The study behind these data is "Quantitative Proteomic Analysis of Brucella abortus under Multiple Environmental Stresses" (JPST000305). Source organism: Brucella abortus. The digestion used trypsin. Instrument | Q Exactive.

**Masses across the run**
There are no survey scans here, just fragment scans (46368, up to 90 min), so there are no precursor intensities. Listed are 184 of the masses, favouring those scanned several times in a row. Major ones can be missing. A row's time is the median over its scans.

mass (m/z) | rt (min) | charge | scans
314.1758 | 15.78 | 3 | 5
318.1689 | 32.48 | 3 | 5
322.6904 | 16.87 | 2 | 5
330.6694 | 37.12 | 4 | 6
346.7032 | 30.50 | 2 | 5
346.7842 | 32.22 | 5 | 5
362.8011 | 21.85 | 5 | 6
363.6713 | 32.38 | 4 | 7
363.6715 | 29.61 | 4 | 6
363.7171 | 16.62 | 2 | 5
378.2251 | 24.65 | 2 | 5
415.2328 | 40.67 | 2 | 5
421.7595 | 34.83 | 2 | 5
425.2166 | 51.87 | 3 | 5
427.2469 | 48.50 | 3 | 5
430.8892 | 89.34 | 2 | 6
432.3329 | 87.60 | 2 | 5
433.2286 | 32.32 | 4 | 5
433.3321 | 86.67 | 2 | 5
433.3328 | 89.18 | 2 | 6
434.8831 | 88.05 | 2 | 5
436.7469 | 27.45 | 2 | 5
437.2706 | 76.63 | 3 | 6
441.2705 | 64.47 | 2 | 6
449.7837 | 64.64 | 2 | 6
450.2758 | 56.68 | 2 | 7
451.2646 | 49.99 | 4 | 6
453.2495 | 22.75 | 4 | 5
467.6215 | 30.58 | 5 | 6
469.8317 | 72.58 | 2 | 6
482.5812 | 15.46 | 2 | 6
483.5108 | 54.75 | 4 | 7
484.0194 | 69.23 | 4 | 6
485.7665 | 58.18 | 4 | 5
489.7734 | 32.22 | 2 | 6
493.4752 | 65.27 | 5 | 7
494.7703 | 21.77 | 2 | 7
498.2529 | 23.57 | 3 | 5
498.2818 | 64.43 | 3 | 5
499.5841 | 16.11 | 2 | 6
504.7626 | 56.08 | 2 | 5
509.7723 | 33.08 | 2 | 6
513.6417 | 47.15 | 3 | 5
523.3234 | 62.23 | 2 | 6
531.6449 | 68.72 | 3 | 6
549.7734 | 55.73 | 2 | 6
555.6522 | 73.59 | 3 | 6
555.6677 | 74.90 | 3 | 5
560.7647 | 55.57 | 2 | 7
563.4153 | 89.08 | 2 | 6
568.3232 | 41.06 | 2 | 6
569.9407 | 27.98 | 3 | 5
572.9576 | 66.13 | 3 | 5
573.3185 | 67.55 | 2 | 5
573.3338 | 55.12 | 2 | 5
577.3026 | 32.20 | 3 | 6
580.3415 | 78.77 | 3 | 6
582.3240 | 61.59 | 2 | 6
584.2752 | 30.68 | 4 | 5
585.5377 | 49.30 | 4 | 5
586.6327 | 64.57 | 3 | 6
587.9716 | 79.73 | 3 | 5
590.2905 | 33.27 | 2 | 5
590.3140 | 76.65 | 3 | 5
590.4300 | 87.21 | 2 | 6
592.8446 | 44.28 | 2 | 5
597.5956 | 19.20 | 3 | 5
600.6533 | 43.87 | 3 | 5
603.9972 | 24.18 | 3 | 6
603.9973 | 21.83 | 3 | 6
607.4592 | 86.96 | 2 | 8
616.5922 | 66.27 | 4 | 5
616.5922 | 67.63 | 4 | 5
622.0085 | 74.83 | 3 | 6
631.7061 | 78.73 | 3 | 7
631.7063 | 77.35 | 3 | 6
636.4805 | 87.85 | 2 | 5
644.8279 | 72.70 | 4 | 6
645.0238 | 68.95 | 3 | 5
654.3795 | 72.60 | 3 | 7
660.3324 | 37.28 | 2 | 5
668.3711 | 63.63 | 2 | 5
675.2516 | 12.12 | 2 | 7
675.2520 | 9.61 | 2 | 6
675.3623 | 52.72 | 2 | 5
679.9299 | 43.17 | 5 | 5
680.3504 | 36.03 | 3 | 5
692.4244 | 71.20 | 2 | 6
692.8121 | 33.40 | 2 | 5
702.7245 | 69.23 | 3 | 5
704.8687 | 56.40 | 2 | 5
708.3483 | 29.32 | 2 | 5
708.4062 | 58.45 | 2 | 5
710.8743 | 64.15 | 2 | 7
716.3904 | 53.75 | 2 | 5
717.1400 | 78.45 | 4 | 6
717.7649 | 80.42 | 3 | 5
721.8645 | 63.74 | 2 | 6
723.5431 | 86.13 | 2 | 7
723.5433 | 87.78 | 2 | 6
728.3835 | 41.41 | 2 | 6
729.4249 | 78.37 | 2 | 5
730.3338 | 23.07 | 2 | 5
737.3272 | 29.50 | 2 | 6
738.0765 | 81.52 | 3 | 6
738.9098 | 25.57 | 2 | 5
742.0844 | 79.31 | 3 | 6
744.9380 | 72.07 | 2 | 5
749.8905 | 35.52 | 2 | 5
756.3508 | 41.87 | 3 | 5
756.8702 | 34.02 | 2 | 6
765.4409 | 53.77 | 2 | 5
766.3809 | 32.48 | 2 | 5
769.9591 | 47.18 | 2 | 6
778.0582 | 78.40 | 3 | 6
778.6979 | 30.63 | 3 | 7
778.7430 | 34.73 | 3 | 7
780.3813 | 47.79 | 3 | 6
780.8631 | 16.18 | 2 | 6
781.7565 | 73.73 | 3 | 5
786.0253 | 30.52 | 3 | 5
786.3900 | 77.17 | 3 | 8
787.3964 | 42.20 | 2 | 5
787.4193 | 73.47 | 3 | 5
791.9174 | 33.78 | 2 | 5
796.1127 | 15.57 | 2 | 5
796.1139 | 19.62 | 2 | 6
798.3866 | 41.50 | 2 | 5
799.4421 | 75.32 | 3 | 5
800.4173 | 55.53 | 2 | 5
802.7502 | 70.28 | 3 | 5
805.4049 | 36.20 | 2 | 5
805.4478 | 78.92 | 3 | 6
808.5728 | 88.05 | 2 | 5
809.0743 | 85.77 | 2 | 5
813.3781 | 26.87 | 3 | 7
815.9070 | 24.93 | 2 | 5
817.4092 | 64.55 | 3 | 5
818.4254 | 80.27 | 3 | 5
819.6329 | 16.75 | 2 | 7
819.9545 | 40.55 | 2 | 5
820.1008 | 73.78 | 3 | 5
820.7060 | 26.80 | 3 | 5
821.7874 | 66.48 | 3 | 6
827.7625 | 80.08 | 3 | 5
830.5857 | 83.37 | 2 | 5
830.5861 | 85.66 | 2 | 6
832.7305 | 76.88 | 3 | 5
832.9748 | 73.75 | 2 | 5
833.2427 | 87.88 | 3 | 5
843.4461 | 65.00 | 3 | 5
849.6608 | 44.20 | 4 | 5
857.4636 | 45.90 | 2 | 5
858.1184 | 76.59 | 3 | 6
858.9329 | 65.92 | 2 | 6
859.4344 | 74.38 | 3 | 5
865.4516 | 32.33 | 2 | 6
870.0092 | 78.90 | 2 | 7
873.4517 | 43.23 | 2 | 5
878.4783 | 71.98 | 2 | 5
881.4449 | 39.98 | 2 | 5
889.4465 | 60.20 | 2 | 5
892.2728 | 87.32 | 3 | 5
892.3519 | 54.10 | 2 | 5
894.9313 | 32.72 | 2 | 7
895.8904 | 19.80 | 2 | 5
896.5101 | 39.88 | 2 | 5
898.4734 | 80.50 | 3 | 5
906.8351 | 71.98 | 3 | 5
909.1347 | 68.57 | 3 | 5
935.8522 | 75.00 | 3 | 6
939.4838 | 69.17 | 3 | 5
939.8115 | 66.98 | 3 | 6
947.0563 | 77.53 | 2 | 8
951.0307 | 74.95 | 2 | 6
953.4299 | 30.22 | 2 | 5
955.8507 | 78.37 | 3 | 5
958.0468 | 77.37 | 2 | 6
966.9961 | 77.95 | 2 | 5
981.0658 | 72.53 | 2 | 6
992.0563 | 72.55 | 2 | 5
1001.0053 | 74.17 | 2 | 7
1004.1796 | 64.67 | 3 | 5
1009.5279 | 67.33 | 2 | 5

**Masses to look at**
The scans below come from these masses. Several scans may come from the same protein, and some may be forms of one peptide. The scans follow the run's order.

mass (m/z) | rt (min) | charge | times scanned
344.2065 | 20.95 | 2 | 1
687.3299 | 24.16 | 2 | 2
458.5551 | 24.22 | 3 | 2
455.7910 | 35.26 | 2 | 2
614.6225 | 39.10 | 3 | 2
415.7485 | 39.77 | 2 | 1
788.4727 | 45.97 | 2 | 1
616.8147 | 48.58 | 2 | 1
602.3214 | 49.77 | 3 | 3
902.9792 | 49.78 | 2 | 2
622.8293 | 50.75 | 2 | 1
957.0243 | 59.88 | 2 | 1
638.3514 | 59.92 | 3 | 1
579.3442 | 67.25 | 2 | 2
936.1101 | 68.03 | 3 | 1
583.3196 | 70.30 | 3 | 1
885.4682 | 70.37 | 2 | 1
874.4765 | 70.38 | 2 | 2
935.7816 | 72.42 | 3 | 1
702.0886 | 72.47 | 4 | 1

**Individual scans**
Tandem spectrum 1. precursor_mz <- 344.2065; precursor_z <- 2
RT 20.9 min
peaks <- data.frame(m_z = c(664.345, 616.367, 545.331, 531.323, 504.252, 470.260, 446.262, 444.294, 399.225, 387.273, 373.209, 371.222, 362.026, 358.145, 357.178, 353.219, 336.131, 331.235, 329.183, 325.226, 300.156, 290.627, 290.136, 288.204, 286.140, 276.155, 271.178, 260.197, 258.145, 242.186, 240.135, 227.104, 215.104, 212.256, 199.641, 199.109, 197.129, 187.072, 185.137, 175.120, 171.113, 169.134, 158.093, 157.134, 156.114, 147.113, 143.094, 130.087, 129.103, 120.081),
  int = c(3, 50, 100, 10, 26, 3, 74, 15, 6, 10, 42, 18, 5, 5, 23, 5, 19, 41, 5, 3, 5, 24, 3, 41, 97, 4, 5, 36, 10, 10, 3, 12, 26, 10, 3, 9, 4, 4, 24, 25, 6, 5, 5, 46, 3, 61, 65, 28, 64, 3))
Matched peaks:
y1 +K: 147.113
y2 +L: 260.197
y3 +A: 331.235
y4 +D: 446.262
y5 +V: 545.331
y6 +A: 616.367
b4: 357.178
y1-H2O: 129.103
y1-NH3: 130.087
y2-H2O: 242.186
a4: 329.183
internal-AVD: 286.140
internal-DAL: 300.156
internal-VDAL: 399.225
Peptide: AAVDALK
Match probability: 0.99

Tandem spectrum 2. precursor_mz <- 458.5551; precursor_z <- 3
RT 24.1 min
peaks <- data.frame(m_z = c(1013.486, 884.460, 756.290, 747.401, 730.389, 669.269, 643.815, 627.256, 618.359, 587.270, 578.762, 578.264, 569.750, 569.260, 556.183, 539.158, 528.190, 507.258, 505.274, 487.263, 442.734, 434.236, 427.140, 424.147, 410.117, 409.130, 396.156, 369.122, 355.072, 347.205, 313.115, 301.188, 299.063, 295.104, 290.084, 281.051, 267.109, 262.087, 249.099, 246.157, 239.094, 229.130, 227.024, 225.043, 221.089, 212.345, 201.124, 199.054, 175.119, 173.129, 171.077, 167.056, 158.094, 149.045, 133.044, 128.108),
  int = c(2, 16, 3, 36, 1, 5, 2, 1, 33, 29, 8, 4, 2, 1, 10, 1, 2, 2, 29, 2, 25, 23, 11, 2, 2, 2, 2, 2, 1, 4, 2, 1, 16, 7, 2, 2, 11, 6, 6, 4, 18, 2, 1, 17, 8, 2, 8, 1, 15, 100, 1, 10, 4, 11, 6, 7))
Matched peaks:
y1 +R: 175.119
y2 +A: 246.157
y3 +T: 347.205
y4 +S: 434.236
y5 +A: 505.274
y6 +L: 618.359
y7 +E: 747.401
y8 +H: 884.460
y8^2: 442.734
y9^2 +E: 507.258
y10^2 +C(cam): 587.270
y11^2 +L: 643.815
b2 +SL: 201.124
b5 +C(cam)EH: 627.256
y1-NH3: 158.094
y2-NH3: 229.130
y5-H2O: 487.263
y10-H2O^2: 578.264
y10-NH3^2: 578.762
a2: 173.129
internal-EH-H2O: 249.099
internal-C(cam)E-CO: 262.087
internal-EH: 267.109
internal-C(cam)E: 290.084
internal-C(cam)EH-H2O: 409.130
internal-C(cam)EH: 427.140
internal-C(cam)EHE: 556.183
Imm-C(cam): 133.044
Peptide: SLC(cam)EHELASTAR
Match probability: 0.99

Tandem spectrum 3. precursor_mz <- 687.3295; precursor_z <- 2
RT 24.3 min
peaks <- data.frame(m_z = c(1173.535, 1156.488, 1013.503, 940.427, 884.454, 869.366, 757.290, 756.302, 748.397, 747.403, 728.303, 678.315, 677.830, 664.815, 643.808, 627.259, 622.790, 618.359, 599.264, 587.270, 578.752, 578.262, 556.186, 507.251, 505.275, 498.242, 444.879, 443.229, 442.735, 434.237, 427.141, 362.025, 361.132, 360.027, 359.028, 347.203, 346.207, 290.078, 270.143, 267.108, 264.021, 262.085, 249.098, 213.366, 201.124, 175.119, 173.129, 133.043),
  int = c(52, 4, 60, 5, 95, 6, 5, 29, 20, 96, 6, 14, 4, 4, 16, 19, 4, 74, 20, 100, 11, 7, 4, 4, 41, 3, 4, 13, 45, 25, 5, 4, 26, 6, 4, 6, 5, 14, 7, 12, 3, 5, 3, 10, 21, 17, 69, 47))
The same neutral mass as scan 2, at another charge and at about the same time. The peaks in common include scan 2's y5, y6, y7, y8, y8^2, y9^2, y10^2 and y11^2.
Matched peaks:
y1 +R: 175.119
y3 +TA: 347.203
y4 +S: 434.237
y5 +A: 505.275
y6 +L: 618.359
y7 +E: 747.403
y8 +H: 884.454
y8^2: 442.735
y9 +E: 1013.503
y9^2: 507.251
y10 +C(cam): 1173.535
y10^2: 587.270
y11^2 +L: 643.808
b2 +SL: 201.124
b5 +C(cam)EH: 627.259
b6 +E: 756.302
b8 +LA: 940.427
y10-H2O^2: 578.262
y10-NH3^2: 578.752
a2: 173.129
a5: 599.264
a6: 728.303
p-H2O^2: 678.315
internal-EH-H2O: 249.098
internal-EH: 267.108
internal-C(cam)EH: 427.141
internal-C(cam)EHE: 556.186
Imm-C(cam): 133.043
Peptide: SLC(cam)EHELASTAR
Match probability: 0.99

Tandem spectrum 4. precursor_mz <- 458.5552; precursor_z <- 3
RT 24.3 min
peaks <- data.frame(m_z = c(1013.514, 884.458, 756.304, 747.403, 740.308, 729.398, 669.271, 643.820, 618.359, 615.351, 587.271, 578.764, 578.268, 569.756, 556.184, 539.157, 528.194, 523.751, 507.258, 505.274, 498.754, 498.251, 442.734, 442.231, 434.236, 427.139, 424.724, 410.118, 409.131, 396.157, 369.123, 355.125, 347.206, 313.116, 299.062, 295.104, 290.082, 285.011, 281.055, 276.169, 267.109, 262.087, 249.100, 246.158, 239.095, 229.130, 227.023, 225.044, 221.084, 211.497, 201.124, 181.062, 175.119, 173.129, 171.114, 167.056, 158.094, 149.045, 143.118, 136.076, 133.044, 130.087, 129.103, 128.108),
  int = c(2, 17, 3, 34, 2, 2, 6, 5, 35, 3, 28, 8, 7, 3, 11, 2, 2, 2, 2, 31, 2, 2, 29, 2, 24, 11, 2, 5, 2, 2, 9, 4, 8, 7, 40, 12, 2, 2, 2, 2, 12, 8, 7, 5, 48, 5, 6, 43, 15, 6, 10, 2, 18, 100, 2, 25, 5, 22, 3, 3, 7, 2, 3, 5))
The same precursor as scan 2 and at about the same time. Recurring here: that scan's y5, y6, y7, y8, y8^2, y9^2, y10^2 and y11^2.
Matched peaks:
y1 +R: 175.119
y2 +A: 246.158
y3 +T: 347.206
y4 +S: 434.236
y5 +A: 505.274
y6 +L: 618.359
y7 +E: 747.403
y8 +H: 884.458
y8^2: 442.734
y9 +E: 1013.514
y9^2: 507.258
y10^2 +C(cam): 587.271
y11^2 +L: 643.820
b2 +SL: 201.124
b6: 756.304
y1-NH3: 158.094
y2-NH3: 229.130
y7-H2O: 729.398
y9-H2O^2: 498.251
y10-H2O^2: 578.268
y10-NH3^2: 578.764
a2: 173.129
internal-EH-H2O: 249.100
internal-C(cam)E-CO: 262.087
internal-EH: 267.109
internal-C(cam)E: 290.082
internal-C(cam)EH-H2O: 409.131
internal-C(cam)EH: 427.139
internal-C(cam)EHE: 556.184
Imm-C(cam): 133.044
y9-H2O^2 13C: 498.754
Peptide: SLC(cam)EHELASTAR
Match probability: 0.99

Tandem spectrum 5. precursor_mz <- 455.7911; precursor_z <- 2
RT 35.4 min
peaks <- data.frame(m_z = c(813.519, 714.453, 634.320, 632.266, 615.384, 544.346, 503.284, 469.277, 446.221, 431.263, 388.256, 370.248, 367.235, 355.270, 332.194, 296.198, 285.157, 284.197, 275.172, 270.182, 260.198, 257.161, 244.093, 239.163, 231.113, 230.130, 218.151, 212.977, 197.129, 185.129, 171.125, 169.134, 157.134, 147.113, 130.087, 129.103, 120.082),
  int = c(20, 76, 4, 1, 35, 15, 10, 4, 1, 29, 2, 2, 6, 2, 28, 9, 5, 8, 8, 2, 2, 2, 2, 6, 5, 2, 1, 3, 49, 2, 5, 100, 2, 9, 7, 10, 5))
Matched peaks:
y1 +K: 147.113
y2 +A: 218.151
y3 +G: 275.172
y4 +G: 332.194
y5 +V: 431.263
y6 +I: 544.346
y7 +A: 615.384
y8 +V: 714.453
y9 +V: 813.519
b2 +PV: 197.129
b3 +V: 296.198
b4 +A: 367.235
y1-H2O: 129.103
y1-NH3: 130.087
y3-H2O: 257.161
a2: 169.134
internal-AI-CO: 157.134
internal-AI: 185.129
internal-VVA: 270.182
internal-VAI: 284.197
internal-VGGA: 285.157
Peptide: PVVAIVGGAK
Match probability: 0.99

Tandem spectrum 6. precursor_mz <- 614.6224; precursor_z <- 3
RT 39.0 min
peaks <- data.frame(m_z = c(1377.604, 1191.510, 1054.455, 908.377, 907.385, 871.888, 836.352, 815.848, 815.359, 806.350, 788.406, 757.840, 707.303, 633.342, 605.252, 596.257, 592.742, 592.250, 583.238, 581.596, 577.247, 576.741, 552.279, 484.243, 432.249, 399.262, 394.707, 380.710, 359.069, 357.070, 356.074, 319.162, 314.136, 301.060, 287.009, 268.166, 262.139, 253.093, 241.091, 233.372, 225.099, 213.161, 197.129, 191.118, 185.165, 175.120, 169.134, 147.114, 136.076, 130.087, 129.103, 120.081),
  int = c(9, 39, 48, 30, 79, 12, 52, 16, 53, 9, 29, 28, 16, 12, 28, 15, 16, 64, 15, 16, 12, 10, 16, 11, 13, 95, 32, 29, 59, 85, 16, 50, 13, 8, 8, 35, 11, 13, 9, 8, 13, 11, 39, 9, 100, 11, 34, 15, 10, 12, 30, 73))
Matched peaks:
y1 +K: 147.114
y2 +D: 262.139
y3 +G: 319.162
y4 +I: 432.249
y6 +DC(cam): 707.303
y7 +E: 836.352
y8 +A: 907.385
y9 +F: 1054.455
y10 +H: 1191.510
y10^2: 596.257
y12 +SV: 1377.604
y13^2 +H: 757.840
y14^2 +D: 815.359
y15^2 +L: 871.888
y15^3: 581.596
b2 +VL: 213.161
b5 +DHS: 552.279
b7 +VH: 788.406
b7^2: 394.707
y1-H2O: 129.103
y1-NH3: 130.087
y14-H2O^2: 806.350
b6-H2O: 633.342
a2: 185.165
internal-HS: 225.099
internal-DH: 253.093
Imm-F: 120.081
Peptide: VLDHSVHFAEDC(cam)IGDK
Match probability: 0.99

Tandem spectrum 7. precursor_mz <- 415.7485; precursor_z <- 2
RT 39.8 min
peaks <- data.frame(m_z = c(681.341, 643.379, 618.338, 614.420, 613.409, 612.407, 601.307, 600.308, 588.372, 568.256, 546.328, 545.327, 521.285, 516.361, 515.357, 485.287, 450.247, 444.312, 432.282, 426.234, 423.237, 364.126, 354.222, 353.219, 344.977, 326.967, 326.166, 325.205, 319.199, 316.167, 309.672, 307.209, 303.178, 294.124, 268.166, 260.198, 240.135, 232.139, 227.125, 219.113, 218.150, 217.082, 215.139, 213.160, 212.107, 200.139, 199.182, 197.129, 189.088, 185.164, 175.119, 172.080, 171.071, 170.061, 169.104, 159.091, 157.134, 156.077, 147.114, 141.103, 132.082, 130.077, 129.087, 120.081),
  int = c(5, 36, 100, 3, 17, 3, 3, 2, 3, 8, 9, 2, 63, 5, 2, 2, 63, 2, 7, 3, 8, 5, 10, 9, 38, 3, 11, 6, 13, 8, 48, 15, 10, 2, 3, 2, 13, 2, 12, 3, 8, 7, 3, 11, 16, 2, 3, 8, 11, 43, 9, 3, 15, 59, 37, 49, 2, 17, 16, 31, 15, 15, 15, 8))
Matched peaks:
y1 +R: 175.119
y2 +G: 232.139
y3 +A: 303.178
y4 +F: 450.247
y5 +A: 521.285
y6 +P: 618.338
y6^2: 309.672
b2 +VL: 213.160
y6-NH3: 601.307
a2: 185.164
internal-PAF: 316.167
Imm-F: 120.081
Peptide: VLPAFAGR
Match probability: 0.99

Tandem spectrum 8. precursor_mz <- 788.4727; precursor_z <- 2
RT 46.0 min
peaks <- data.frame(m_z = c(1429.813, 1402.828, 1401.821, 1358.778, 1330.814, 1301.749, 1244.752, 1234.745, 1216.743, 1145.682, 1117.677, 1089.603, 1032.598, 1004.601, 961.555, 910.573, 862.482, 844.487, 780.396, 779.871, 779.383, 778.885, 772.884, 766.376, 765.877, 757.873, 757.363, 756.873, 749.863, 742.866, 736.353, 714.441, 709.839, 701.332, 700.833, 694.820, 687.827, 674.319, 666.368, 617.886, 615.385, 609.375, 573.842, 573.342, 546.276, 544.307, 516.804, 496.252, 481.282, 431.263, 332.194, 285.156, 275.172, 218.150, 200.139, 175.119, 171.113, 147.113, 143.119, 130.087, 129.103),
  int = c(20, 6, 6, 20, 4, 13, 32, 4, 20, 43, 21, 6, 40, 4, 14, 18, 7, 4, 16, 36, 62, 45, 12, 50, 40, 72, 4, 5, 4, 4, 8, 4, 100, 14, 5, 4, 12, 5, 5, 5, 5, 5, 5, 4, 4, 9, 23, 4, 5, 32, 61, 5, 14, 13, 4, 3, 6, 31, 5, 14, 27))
Against scan 5, this peptide measures about 665.36 Da heavier. Recurring here: that scan's y1, y2, y3, y4, y5, y7 and y8. Moved by the same mass: that scan's b2 to 862.482 (b9 here), b3 to 961.555 (b10 here), b4 to 1032.598 (b11 here).
Matched peaks:
y1 +K: 147.113
y2 +A: 218.150
y3 +G: 275.172
y4 +G: 332.194
y5 +V: 431.263
y7 +AI: 615.385
y8 +V: 714.441
y10 +PV: 910.573
y13 +PAR: 1234.745
y13^2: 617.886
b2 +GL: 171.113
b7: 666.368
b9 +PV: 862.482
b10 +V: 961.555
b10^2: 481.282
b11 +A: 1032.598
b11^2: 516.804
b12 +I: 1145.682
b12^2: 573.342
b13 +V: 1244.752
b14 +G: 1301.749
b15 +G: 1358.778
b16 +A: 1429.813
y1-H2O: 129.103
y1-NH3: 130.087
y13-NH3^2: 609.375
b9-H2O: 844.487
a2: 143.119
a3: 200.139
a11: 1004.601
internal-LGN: 285.156
b12^2 13C: 573.842
Peptide: GLGNPARPVVAIVGGAK
Match probability: 0.99

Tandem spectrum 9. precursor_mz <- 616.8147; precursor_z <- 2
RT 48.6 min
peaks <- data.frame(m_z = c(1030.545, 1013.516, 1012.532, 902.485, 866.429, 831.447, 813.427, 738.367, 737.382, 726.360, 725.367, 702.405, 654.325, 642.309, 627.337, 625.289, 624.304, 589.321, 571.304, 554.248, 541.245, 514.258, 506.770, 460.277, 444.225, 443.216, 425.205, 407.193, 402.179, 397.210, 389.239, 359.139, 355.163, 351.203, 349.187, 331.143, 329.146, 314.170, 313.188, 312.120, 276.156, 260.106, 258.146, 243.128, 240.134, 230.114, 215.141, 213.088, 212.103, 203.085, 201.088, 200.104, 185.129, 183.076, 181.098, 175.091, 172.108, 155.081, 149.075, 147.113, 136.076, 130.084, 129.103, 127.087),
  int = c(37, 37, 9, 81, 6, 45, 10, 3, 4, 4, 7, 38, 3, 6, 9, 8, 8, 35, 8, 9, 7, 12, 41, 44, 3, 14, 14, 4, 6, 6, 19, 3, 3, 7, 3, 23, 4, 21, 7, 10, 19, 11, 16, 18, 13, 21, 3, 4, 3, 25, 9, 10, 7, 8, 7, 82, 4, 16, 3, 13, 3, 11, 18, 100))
Matched peaks:
y1 +K: 147.113
y2 +E: 276.156
y3 +L: 389.239
y4 +A: 460.277
y5 +E: 589.321
y6 +L: 702.405
y7 +E: 831.447
y8 +A: 902.485
y9 +Q: 1030.545
b2 +AM: 203.085
b3 +Q: 331.143
b4 +A: 402.179
y1-H2O: 129.103
y2-H2O: 258.146
y5-H2O: 571.304
y9-H2O: 1012.532
y9-NH3: 1013.516
y9-H2O^2: 506.770
a2: 175.091
internal-QA-CO: 172.108
internal-AE-H2O: 183.076
internal-AL: 185.129
internal-QA: 200.104
internal-AE: 201.088
internal-MQ: 260.106
internal-AEL: 314.170
internal-QAE: 329.146
internal-AELE: 443.216
Peptide: AMQAELEALEK
Match probability: 0.99

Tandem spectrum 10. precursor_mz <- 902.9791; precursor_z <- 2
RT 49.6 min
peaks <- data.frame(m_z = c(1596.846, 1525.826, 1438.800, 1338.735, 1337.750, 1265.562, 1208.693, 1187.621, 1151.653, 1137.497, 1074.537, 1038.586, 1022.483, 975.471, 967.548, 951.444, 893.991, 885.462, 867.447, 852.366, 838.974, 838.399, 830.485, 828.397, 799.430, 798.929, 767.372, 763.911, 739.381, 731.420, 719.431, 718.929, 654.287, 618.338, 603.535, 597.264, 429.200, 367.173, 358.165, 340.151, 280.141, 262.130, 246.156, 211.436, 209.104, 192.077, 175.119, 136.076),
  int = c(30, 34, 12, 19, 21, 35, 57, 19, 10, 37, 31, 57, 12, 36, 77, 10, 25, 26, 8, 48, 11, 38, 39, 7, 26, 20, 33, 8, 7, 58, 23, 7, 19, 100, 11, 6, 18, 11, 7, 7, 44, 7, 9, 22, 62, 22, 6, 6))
Relative to scan 7, the neutral mass is about 974.46 Da heavier. Recurring here: scan 7's y1 and y6. Shifted by that mass: scan 7's b2 to 1187.621 (b12 here).
Matched peaks:
y1 +R: 175.119
y6: 618.338
y7 +L: 731.420
y8 +V: 830.485
y9 +H: 967.548
y10 +A: 1038.586
y11 +L: 1151.653
y12 +G: 1208.693
y13 +E: 1337.750
y14 +T: 1438.800
y15 +S: 1525.826
y16 +A: 1596.846
y16^2: 798.929
y17^2 +H: 867.447
b2 +AH: 209.104
b3 +A: 280.141
b4 +S: 367.173
b6 +TE: 597.264
b7 +G: 654.287
b8 +L: 767.372
b9 +A: 838.399
b10 +H: 975.471
b11 +V: 1074.537
b12 +L: 1187.621
b3-H2O: 262.130
y16^2 13C: 799.430
Peptide: AHASTEGLAHVLPAFAGR
Match probability: 0.99

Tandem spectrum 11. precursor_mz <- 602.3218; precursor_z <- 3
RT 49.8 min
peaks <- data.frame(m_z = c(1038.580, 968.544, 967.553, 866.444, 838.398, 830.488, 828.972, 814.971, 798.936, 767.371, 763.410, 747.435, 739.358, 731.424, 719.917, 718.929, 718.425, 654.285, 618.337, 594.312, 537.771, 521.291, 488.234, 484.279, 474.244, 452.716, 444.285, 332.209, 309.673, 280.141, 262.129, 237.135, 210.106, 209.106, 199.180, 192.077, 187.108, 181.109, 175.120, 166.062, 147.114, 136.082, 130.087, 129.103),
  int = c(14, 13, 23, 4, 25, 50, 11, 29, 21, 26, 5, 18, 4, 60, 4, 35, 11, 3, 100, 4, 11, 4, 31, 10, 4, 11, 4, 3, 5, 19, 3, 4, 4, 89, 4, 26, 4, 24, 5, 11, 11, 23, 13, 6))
The same neutral mass as scan 10, at another charge and at about the same time. Shared peaks include scan 10's b9, y1, y6, y7, y8, y9, y10 and y16^2.
Matched peaks:
y1 +R: 175.120
y5: 521.291
y6 +P: 618.337
y6^2: 309.673
y7 +L: 731.424
y8 +V: 830.488
y9 +H: 967.553
y9^2: 484.279
y10 +A: 1038.580
y15^2: 763.410
y16^2 +A: 798.936
b2 +AH: 209.106
b3 +A: 280.141
b7: 654.285
b8 +L: 767.371
b9 +A: 838.398
b10^2 +H: 488.234
b11^2 +V: 537.771
b12^2 +L: 594.312
b3-H2O: 262.129
a2: 181.109
internal-HV: 237.135
Peptide: AHASTEGLAHVLPAFAGR
Match probability: 0.99

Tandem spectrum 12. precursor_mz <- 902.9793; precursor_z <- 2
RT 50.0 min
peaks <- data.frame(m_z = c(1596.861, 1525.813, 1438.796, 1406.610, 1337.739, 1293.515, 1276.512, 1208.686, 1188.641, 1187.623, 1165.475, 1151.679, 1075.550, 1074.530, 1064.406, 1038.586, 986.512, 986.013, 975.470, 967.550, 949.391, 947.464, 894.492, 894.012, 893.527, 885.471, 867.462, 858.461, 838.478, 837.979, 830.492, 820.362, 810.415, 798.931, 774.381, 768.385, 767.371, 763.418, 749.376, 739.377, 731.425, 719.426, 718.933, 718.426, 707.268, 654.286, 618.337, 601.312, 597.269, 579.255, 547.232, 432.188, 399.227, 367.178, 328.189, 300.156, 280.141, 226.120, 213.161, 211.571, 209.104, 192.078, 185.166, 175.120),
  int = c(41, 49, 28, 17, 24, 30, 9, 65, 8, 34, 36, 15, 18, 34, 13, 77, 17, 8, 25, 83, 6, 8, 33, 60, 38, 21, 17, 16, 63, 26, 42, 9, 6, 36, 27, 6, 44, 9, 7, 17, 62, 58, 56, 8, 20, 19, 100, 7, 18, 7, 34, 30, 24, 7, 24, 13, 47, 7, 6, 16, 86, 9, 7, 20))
Same precursor as scan 10 and at about the same time. Shared peaks include scan 10's y10, y12, y13, y14, y15, y16, y16^2 and y17^2.
Matched peaks:
y1 +R: 175.120
y6: 618.337
y7 +L: 731.425
y8 +V: 830.492
y9 +H: 967.550
y10 +A: 1038.586
y11 +L: 1151.679
y12 +G: 1208.686
y13 +E: 1337.739
y14 +T: 1438.796
y15 +S: 1525.813
y15^2: 763.418
y16 +A: 1596.861
y16^2: 798.931
y17^2 +H: 867.462
b2 +AH: 209.104
b3 +A: 280.141
b4 +S: 367.178
b6 +TE: 597.269
b7 +G: 654.286
b8 +L: 767.371
b10 +AH: 975.470
b11 +V: 1074.530
b12 +L: 1187.623
y6-NH3: 601.312
y17-H2O^2: 858.461
b6-H2O: 579.255
a8: 739.377
internal-VL-CO: 185.166
internal-VL: 213.161
internal-EGL: 300.156
Peptide: AHASTEGLAHVLPAFAGR
Match probability: 0.99

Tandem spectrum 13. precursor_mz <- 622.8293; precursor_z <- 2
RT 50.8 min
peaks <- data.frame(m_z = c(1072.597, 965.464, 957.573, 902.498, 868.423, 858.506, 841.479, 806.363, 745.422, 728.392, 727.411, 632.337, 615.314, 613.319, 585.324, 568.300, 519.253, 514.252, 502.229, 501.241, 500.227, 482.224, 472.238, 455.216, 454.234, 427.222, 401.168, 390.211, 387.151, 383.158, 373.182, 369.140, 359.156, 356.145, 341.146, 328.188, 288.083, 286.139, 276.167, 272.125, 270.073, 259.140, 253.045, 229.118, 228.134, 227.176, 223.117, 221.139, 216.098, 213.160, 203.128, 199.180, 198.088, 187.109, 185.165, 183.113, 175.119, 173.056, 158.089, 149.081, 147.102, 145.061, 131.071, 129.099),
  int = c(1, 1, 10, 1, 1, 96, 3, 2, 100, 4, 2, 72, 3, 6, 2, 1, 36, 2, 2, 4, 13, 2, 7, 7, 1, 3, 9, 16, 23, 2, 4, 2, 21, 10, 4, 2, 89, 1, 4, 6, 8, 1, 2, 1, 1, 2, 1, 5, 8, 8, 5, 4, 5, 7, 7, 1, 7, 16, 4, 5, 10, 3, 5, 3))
Matched peaks:
y1 +R: 175.119
y2 +T: 276.167
y3 +N: 390.211
y4 +E: 519.253
y5 +L: 632.337
y6 +L: 745.422
y7 +L: 858.506
y8 +V: 957.573
y9 +D: 1072.597
b2 +DG: 173.056
b3 +D: 288.083
b4 +V: 387.151
b6 +LL: 613.319
y2-NH3: 259.140
y3-NH3: 373.182
y4-H2O: 501.241
y4-NH3: 502.229
y5-NH3: 615.314
y6-H2O: 727.411
y6-NH3: 728.392
y7-NH3: 841.479
b3-H2O: 270.073
b4-H2O: 369.140
b5-H2O: 482.224
a2: 145.061
a4: 359.156
a6: 585.324
internal-VL-CO: 185.165
internal-NT-H2O: 198.088
internal-LL-CO: 199.180
internal-VL: 213.160
internal-NT: 216.098
internal-LL: 227.176
internal-GDV: 272.125
internal-DVL: 328.188
Peptide: DGDVLLLENTR
Match probability: 0.99

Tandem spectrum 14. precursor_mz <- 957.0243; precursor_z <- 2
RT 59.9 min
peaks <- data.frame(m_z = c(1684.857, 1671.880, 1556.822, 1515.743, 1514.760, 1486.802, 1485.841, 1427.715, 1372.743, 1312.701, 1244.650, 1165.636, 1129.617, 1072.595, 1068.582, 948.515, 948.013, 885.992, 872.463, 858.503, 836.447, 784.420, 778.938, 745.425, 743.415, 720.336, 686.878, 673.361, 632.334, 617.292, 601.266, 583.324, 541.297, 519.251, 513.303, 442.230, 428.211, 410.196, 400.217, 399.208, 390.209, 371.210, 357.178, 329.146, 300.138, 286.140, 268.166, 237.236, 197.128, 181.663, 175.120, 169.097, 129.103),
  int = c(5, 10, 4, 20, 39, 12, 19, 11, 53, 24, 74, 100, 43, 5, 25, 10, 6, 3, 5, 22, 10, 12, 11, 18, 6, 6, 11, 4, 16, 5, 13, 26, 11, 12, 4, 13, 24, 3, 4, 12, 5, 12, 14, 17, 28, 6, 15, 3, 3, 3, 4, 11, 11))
Compared with scan 13, the neutral mass is about 668.39 Da heavier. Shared peaks include scan 13's y1, y3, y4, y5, y6, y7 and y9.
Matched peaks:
y1 +R: 175.120
y3 +NT: 390.209
y4 +E: 519.251
y5 +L: 632.334
y6 +L: 745.425
y7 +L: 858.503
y9 +DV: 1072.595
y10 +G: 1129.617
y11 +D: 1244.650
y12 +K: 1372.743
y12^2: 686.878
y13 +L: 1485.841
y13^2: 743.415
y14^2 +A: 778.938
y15 +D: 1671.880
y15^2: 836.447
y16^2 +V: 885.992
b4: 357.178
b5 +A: 428.211
b6 +L: 541.297
b8 +KD: 784.420
b5-H2O: 410.196
a5: 400.217
a6: 513.303
p-H2O^2: 948.013
p-NH3^2: 948.515
internal-AVD: 286.140
Peptide: AAVDALKDGDVLLLENTR
Match probability: 0.99
Looks chimeric with: MPAVSDFPPVAQAEINAR/2 at m/z 956.99, with b3 300.138, b4 399.208, b6 601.266, y6 673.361, y8 872.463, y10 1068.582, y11 1165.636, y12 1312.701, y14 1514.760, y16 1684.857

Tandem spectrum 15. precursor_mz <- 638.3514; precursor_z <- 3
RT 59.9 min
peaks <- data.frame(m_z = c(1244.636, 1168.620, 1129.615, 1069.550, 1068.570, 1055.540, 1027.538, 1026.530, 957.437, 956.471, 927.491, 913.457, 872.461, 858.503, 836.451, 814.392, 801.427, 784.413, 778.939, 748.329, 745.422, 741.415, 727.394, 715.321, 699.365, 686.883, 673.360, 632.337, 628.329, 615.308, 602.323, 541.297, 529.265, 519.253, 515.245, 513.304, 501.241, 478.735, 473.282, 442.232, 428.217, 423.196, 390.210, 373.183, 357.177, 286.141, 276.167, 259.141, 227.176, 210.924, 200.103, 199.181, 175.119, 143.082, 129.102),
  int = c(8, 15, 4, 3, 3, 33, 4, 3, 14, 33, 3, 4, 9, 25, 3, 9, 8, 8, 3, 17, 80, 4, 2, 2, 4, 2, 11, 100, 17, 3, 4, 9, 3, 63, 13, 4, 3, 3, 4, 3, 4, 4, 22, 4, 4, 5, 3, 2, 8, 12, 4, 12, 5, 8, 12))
Same neutral mass as scan 14, in a different charge state and at about the same time. Shared peaks include that scan's y5, y6, y7, y10, y11, y12^2, y14^2 and y15^2.
Matched peaks:
y1 +R: 175.119
y2 +T: 276.167
y3 +N: 390.210
y4 +E: 519.253
y5 +L: 632.337
y6 +L: 745.422
y7 +L: 858.503
y10 +GDV: 1129.615
y11 +D: 1244.636
y12^2 +K: 686.883
y14^2 +AL: 778.939
y15^2 +D: 836.451
b2 +AA: 143.082
b4 +VD: 357.177
b5 +A: 428.217
b6 +L: 541.297
b8 +KD: 784.413
b10 +GD: 956.471
b10^2: 478.735
b11 +V: 1055.540
b12 +L: 1168.620
y2-NH3: 259.141
y3-NH3: 373.183
y4-H2O: 501.241
y5-NH3: 615.308
a6: 513.304
a11: 1027.538
internal-LL-CO: 199.181
internal-LL: 227.176
internal-AVD: 286.141
Peptide: AAVDALKDGDVLLLENTR
Match probability: 0.99
Looks chimeric with: MPAVSDFPPVAQAEINAR/3 at m/z 638.33, with y4 473.282, y5 602.323, y6 673.360, y7 801.427, y8 872.461

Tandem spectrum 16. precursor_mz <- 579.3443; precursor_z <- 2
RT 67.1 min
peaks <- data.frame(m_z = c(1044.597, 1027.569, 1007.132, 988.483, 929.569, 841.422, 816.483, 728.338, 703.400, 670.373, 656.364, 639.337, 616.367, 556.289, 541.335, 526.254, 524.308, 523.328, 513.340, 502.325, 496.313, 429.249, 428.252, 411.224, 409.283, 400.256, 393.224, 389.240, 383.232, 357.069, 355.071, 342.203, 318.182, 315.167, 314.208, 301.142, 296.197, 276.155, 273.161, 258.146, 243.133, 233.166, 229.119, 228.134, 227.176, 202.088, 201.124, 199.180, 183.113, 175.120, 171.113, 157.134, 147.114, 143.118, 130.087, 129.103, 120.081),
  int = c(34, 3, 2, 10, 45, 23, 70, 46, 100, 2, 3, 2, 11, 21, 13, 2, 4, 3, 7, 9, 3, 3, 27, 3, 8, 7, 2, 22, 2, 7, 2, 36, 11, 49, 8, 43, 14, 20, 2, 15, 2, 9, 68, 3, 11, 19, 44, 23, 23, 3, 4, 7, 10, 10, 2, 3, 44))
Matched peaks:
y1 +K: 147.114
y2 +E: 276.155
y3 +I: 389.240
y4 +L: 502.325
y5 +N: 616.367
y6 +S: 703.400
y7 +L: 816.483
y8 +L: 929.569
y9 +D: 1044.597
b2 +LD: 229.119
b3 +L: 342.203
b6 +LSN: 656.364
y1-H2O: 129.103
y1-NH3: 130.087
y2-H2O: 258.146
y9-NH3: 1027.569
b5-H2O: 524.308
b6-NH3: 639.337
a2: 201.124
a3: 314.208
internal-LL-CO: 199.180
internal-LL: 227.176
internal-NL: 228.134
internal-IE: 243.133
internal-LSN: 315.167
internal-LLSN: 428.252
Peptide: LDLLSNLIEK
Match probability: 0.99
Looks chimeric with: GLFLGDYFAR/2 at m/z 579.80, with b2 171.113, y1 175.120, b3 318.182, y3 393.224, y4 556.289, y6 728.338, y7 841.422

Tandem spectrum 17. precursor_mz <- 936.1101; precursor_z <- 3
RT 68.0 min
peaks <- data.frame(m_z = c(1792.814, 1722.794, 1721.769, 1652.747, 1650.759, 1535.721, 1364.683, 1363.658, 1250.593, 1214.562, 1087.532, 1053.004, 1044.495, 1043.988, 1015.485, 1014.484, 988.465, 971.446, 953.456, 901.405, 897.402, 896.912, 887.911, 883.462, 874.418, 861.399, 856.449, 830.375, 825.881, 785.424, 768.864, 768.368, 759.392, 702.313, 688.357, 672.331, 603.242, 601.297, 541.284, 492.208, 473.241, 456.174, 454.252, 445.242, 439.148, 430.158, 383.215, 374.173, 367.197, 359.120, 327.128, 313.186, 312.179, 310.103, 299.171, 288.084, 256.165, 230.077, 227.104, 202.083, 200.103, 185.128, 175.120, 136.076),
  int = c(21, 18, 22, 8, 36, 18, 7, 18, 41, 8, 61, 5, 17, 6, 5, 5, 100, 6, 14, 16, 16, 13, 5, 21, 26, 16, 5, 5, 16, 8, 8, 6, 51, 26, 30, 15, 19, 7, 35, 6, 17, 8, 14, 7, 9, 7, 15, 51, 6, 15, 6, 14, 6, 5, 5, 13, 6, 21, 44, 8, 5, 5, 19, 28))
Matched peaks:
y1 +R: 175.120
y2 +H: 312.179
y3 +A: 383.215
y4 +A: 454.252
y5 +S: 541.284
y6 +F: 688.357
y7 +A: 759.392
y8 +D: 874.418
y9 +N: 988.465
y10 +V: 1087.532
y11 +Y: 1250.593
y12 +L: 1363.658
y14 +GD: 1535.721
y14^2: 768.368
y15 +N(deam): 1650.759
y15^2: 825.881
y16 +A: 1721.769
y16^2: 861.399
y17 +A: 1792.814
y17^2: 896.912
y18^2 +L: 953.456
y20^2 +QA: 1053.004
b2 +ND: 230.077
b3 +P: 327.128
b4 +E: 456.174
b5 +F: 603.242
b6 +V: 702.313
b7 +Q: 830.375
b8 +A: 901.405
b9 +L: 1014.484
y9-NH3: 971.446
y17-H2O^2: 887.911
y20-H2O^2: 1043.988
y20-NH3^2: 1044.495
b3-NH3: 310.103
b4-NH3: 439.148
a2: 202.083
internal-AL: 185.128
internal-QA: 200.103
internal-PE: 227.104
internal-ALA: 256.165
internal-N(deam)GD: 288.084
internal-VQA: 299.171
internal-QAL: 313.186
internal-AN(deam)GD: 359.120
internal-PEF: 374.173
internal-PEFV: 473.241
internal-YVND: 492.208
internal-PEFVQ: 601.297
Imm-Y: 136.076
y14^2 13C: 768.864
b9 13C: 1015.485
Peptide: NDPEFVQALAAN(deam)GDLYVNDAFSAAHR
Match probability: 0.99

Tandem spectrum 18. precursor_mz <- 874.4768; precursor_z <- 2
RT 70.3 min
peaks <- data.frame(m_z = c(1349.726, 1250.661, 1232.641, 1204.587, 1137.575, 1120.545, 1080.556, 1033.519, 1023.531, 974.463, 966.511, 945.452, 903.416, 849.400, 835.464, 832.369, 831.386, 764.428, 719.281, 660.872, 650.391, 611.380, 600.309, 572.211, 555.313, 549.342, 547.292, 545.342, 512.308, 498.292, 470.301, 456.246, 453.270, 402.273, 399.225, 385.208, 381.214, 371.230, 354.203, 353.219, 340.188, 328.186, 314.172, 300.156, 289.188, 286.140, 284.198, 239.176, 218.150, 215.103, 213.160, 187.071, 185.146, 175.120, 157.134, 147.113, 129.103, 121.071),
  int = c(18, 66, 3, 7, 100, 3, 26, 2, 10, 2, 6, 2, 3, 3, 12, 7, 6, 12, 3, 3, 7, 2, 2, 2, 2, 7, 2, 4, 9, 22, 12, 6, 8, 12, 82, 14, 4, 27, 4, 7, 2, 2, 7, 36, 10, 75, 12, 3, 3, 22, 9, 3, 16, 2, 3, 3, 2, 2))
Matched peaks:
y1 +K: 147.113
y2 +A: 218.150
y3 +A: 289.188
y4 +L: 402.273
y5 +F: 549.342
y6 +T: 650.391
y7 +N: 764.428
y8 +A: 835.464
y9 +M: 966.511
y10 +G: 1023.531
y11 +G: 1080.556
y12 +G: 1137.575
y13 +I: 1250.661
y14 +V: 1349.726
b2 +VD: 215.103
b3 +A: 286.140
b4 +L: 399.225
b5 +V: 498.292
b6 +I: 611.380
y1-H2O: 129.103
y12-NH3: 1120.545
y13-H2O: 1232.641
b4-H2O: 381.214
a4: 371.230
a5: 470.301
internal-DA: 187.071
internal-LV: 213.160
internal-ALV: 284.198
internal-DAL: 300.156
Peptide: VDALVIGGGMANTFLAAK
Match probability: 0.99

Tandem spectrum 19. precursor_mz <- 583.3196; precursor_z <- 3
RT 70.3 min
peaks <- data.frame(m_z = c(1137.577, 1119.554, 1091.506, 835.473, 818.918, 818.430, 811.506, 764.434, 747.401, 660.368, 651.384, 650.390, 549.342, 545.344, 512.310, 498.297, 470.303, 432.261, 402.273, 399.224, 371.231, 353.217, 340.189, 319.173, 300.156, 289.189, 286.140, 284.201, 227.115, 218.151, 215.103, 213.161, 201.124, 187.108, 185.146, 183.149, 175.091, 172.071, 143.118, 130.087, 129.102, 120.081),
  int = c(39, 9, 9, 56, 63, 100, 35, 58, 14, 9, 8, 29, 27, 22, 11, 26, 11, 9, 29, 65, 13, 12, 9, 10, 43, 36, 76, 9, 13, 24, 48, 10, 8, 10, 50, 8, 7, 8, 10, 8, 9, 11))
The same neutral mass as scan 18, at another charge and at about the same time. Shared peaks include that scan's y2, y3, y4, y5, y6, y7, y8 and y12.
Matched peaks:
y2 +AK: 218.151
y3 +A: 289.189
y4 +L: 402.273
y5 +F: 549.342
y6 +T: 650.390
y7 +N: 764.434
y8 +A: 835.473
y12: 1137.577
b2 +VD: 215.103
b3 +A: 286.140
b4 +L: 399.224
b5 +V: 498.297
y1-H2O: 129.102
y1-NH3: 130.087
y2-NH3: 201.124
y7-NH3: 747.401
a2: 187.108
a4: 371.231
a5: 470.303
internal-GGG: 172.071
internal-LV: 213.161
Imm-F: 120.081
Peptide: VDALVIGGGMANTFLAAK
Match probability: 0.99
Looks chimeric with: IGEEIRDYLDILGSR/3 at m/z 583.65, with b3 300.156, y3 319.173, y4 432.261, y5 545.344, y6 660.368

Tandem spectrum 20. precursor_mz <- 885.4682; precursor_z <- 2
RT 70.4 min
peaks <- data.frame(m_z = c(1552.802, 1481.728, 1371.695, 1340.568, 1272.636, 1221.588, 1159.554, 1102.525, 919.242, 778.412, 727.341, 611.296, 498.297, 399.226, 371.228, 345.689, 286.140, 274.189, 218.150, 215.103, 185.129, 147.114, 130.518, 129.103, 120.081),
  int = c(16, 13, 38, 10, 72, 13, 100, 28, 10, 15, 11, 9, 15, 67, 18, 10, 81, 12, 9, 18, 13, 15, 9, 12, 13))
Matched peaks: no assignments
Peptide: none found

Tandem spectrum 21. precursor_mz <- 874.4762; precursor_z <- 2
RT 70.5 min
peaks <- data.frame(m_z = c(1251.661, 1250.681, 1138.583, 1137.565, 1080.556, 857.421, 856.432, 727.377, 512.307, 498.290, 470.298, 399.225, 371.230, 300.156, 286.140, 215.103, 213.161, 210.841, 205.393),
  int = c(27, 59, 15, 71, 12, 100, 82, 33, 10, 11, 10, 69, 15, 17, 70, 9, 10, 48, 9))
The same neutral mass as scan 19, in a different charge state and at about the same time. Shared peaks include that scan's b2, b3, b4, b5 and y12.
Matched peaks:
y11: 1080.556
y12 +G: 1137.565
y13 +I: 1250.681
b2 +VD: 215.103
b3 +A: 286.140
b4 +L: 399.225
b5 +V: 498.290
a4: 371.230
a5: 470.298
internal-LV: 213.161
internal-DAL: 300.156
Peptide: VDALVIGGGMANTFLAAK
Match probability: 0.90

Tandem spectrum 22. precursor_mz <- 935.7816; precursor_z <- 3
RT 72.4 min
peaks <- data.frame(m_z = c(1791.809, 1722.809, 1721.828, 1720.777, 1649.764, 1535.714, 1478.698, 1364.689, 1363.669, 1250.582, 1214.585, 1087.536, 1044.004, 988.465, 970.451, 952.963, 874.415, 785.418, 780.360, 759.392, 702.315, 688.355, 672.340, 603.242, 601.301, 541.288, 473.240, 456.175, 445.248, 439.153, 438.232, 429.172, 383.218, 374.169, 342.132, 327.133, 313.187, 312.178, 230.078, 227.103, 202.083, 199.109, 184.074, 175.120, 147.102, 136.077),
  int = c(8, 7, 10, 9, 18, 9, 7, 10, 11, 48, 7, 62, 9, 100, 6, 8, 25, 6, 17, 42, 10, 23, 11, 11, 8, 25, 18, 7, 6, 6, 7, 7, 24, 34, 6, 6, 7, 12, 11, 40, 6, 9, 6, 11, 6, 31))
Against scan 17, the neutral mass is about 0.99 Da lighter. Recurring here: that scan's y6, y7, y8, y9, y10, y11, y12 and y14. Moved by the same mass, divided by the ion's charge: scan 17's y15 to 1649.764, y16 to 1720.777, y17 to 1791.809, y18^2 to 952.963.
Matched peaks:
y1 +R: 175.120
y2 +H: 312.178
y3 +A: 383.218
y5 +SA: 541.288
y6 +F: 688.355
y7 +A: 759.392
y8 +D: 874.415
y9 +N: 988.465
y10 +V: 1087.536
y11 +Y: 1250.582
y12 +L: 1363.669
y13 +D: 1478.698
y14 +G: 1535.714
y15 +N: 1649.764
y16 +A: 1720.777
y17 +A: 1791.809
y18^2 +L: 952.963
b2 +ND: 230.078
b3 +P: 327.133
b4 +E: 456.175
b5 +F: 603.242
b6 +V: 702.315
y9-H2O: 970.451
y20-NH3^2: 1044.004
b4-NH3: 439.153
a2: 202.083
internal-PE-CO: 199.109
internal-PE: 227.103
internal-QAL: 313.187
internal-DPE: 342.132
internal-PEF: 374.169
internal-PEFV: 473.240
internal-PEFVQ: 601.301
internal-PEFVQA: 672.340
Imm-Y: 136.077
Peptide: NDPEFVQALAANGDLYVNDAFSAAHR
Match probability: 0.99

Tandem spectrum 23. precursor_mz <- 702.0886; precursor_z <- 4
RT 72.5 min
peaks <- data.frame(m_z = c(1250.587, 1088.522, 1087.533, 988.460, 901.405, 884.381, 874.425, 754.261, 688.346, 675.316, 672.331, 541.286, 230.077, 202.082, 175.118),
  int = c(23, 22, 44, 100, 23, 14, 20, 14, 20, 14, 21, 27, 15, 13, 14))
The same neutral mass as scan 22, at another charge and at about the same time. The peaks in common include that scan's b2, y1, y5, y6, y8, y9, y10 and y11.
Matched peaks:
y1 +R: 175.118
y5: 541.286
y6 +F: 688.346
y8 +DA: 874.425
y9 +N: 988.460
y10 +V: 1087.533
y11 +Y: 1250.587
b2 +ND: 230.077
b8: 901.405
b8-NH3: 884.381
a2: 202.082
internal-PEFVQA: 672.331
Peptide: NDPEFVQALAANGDLYVNDAFSAAHR
Match probability: 0.90

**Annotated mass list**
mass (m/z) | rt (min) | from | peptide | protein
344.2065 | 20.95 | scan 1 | AAVDALK | pgk
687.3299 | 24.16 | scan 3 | SLC(cam)EHELASTAR | pgk
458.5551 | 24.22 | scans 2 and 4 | SLC(cam)EHELASTAR | pgk
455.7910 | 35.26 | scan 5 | PVVAIVGGAK | pgk
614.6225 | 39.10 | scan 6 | VLDHSVHFAEDC(cam)IGDK | pgk
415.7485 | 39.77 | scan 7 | VLPAFAGR | pgk
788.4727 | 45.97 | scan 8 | GLGNPARPVVAIVGGAK | pgk
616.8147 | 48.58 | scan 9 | AMQAELEALEK | pgk
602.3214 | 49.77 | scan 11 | AHASTEGLAHVLPAFAGR | pgk
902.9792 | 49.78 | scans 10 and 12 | AHASTEGLAHVLPAFAGR | pgk
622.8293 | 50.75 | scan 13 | DGDVLLLENTR | pgk
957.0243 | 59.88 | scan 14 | AAVDALKDGDVLLLENTR | pgk
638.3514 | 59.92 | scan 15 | AAVDALKDGDVLLLENTR | pgk
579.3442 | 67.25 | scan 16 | LDLLSNLIEK | pgk
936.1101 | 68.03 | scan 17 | NDPEFVQALAAN(deam)GDLYVNDAFSAAHR | pgk
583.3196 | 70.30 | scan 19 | VDALVIGGGMANTFLAAK | pgk
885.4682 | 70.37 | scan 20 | not assigned | -
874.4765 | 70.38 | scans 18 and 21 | VDALVIGGGMANTFLAAK | pgk
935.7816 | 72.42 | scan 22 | NDPEFVQALAANGDLYVNDAFSAAHR | pgk
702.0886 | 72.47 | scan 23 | NDPEFVQALAANGDLYVNDAFSAAHR | pgk

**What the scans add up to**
- Scans 1, 2, 3, 4, 5, 6, 7, 8, 9, 10, 11, 12, 13, 14, 15, 16, 17, 18, 19, 21, 22 and 23: 13 peptides of Phosphoglycerate kinase (pgk, Q9L560). These scans cover residues 83-98, 101-118, 126-197, 202-229 and 236-247 of its 396 residues.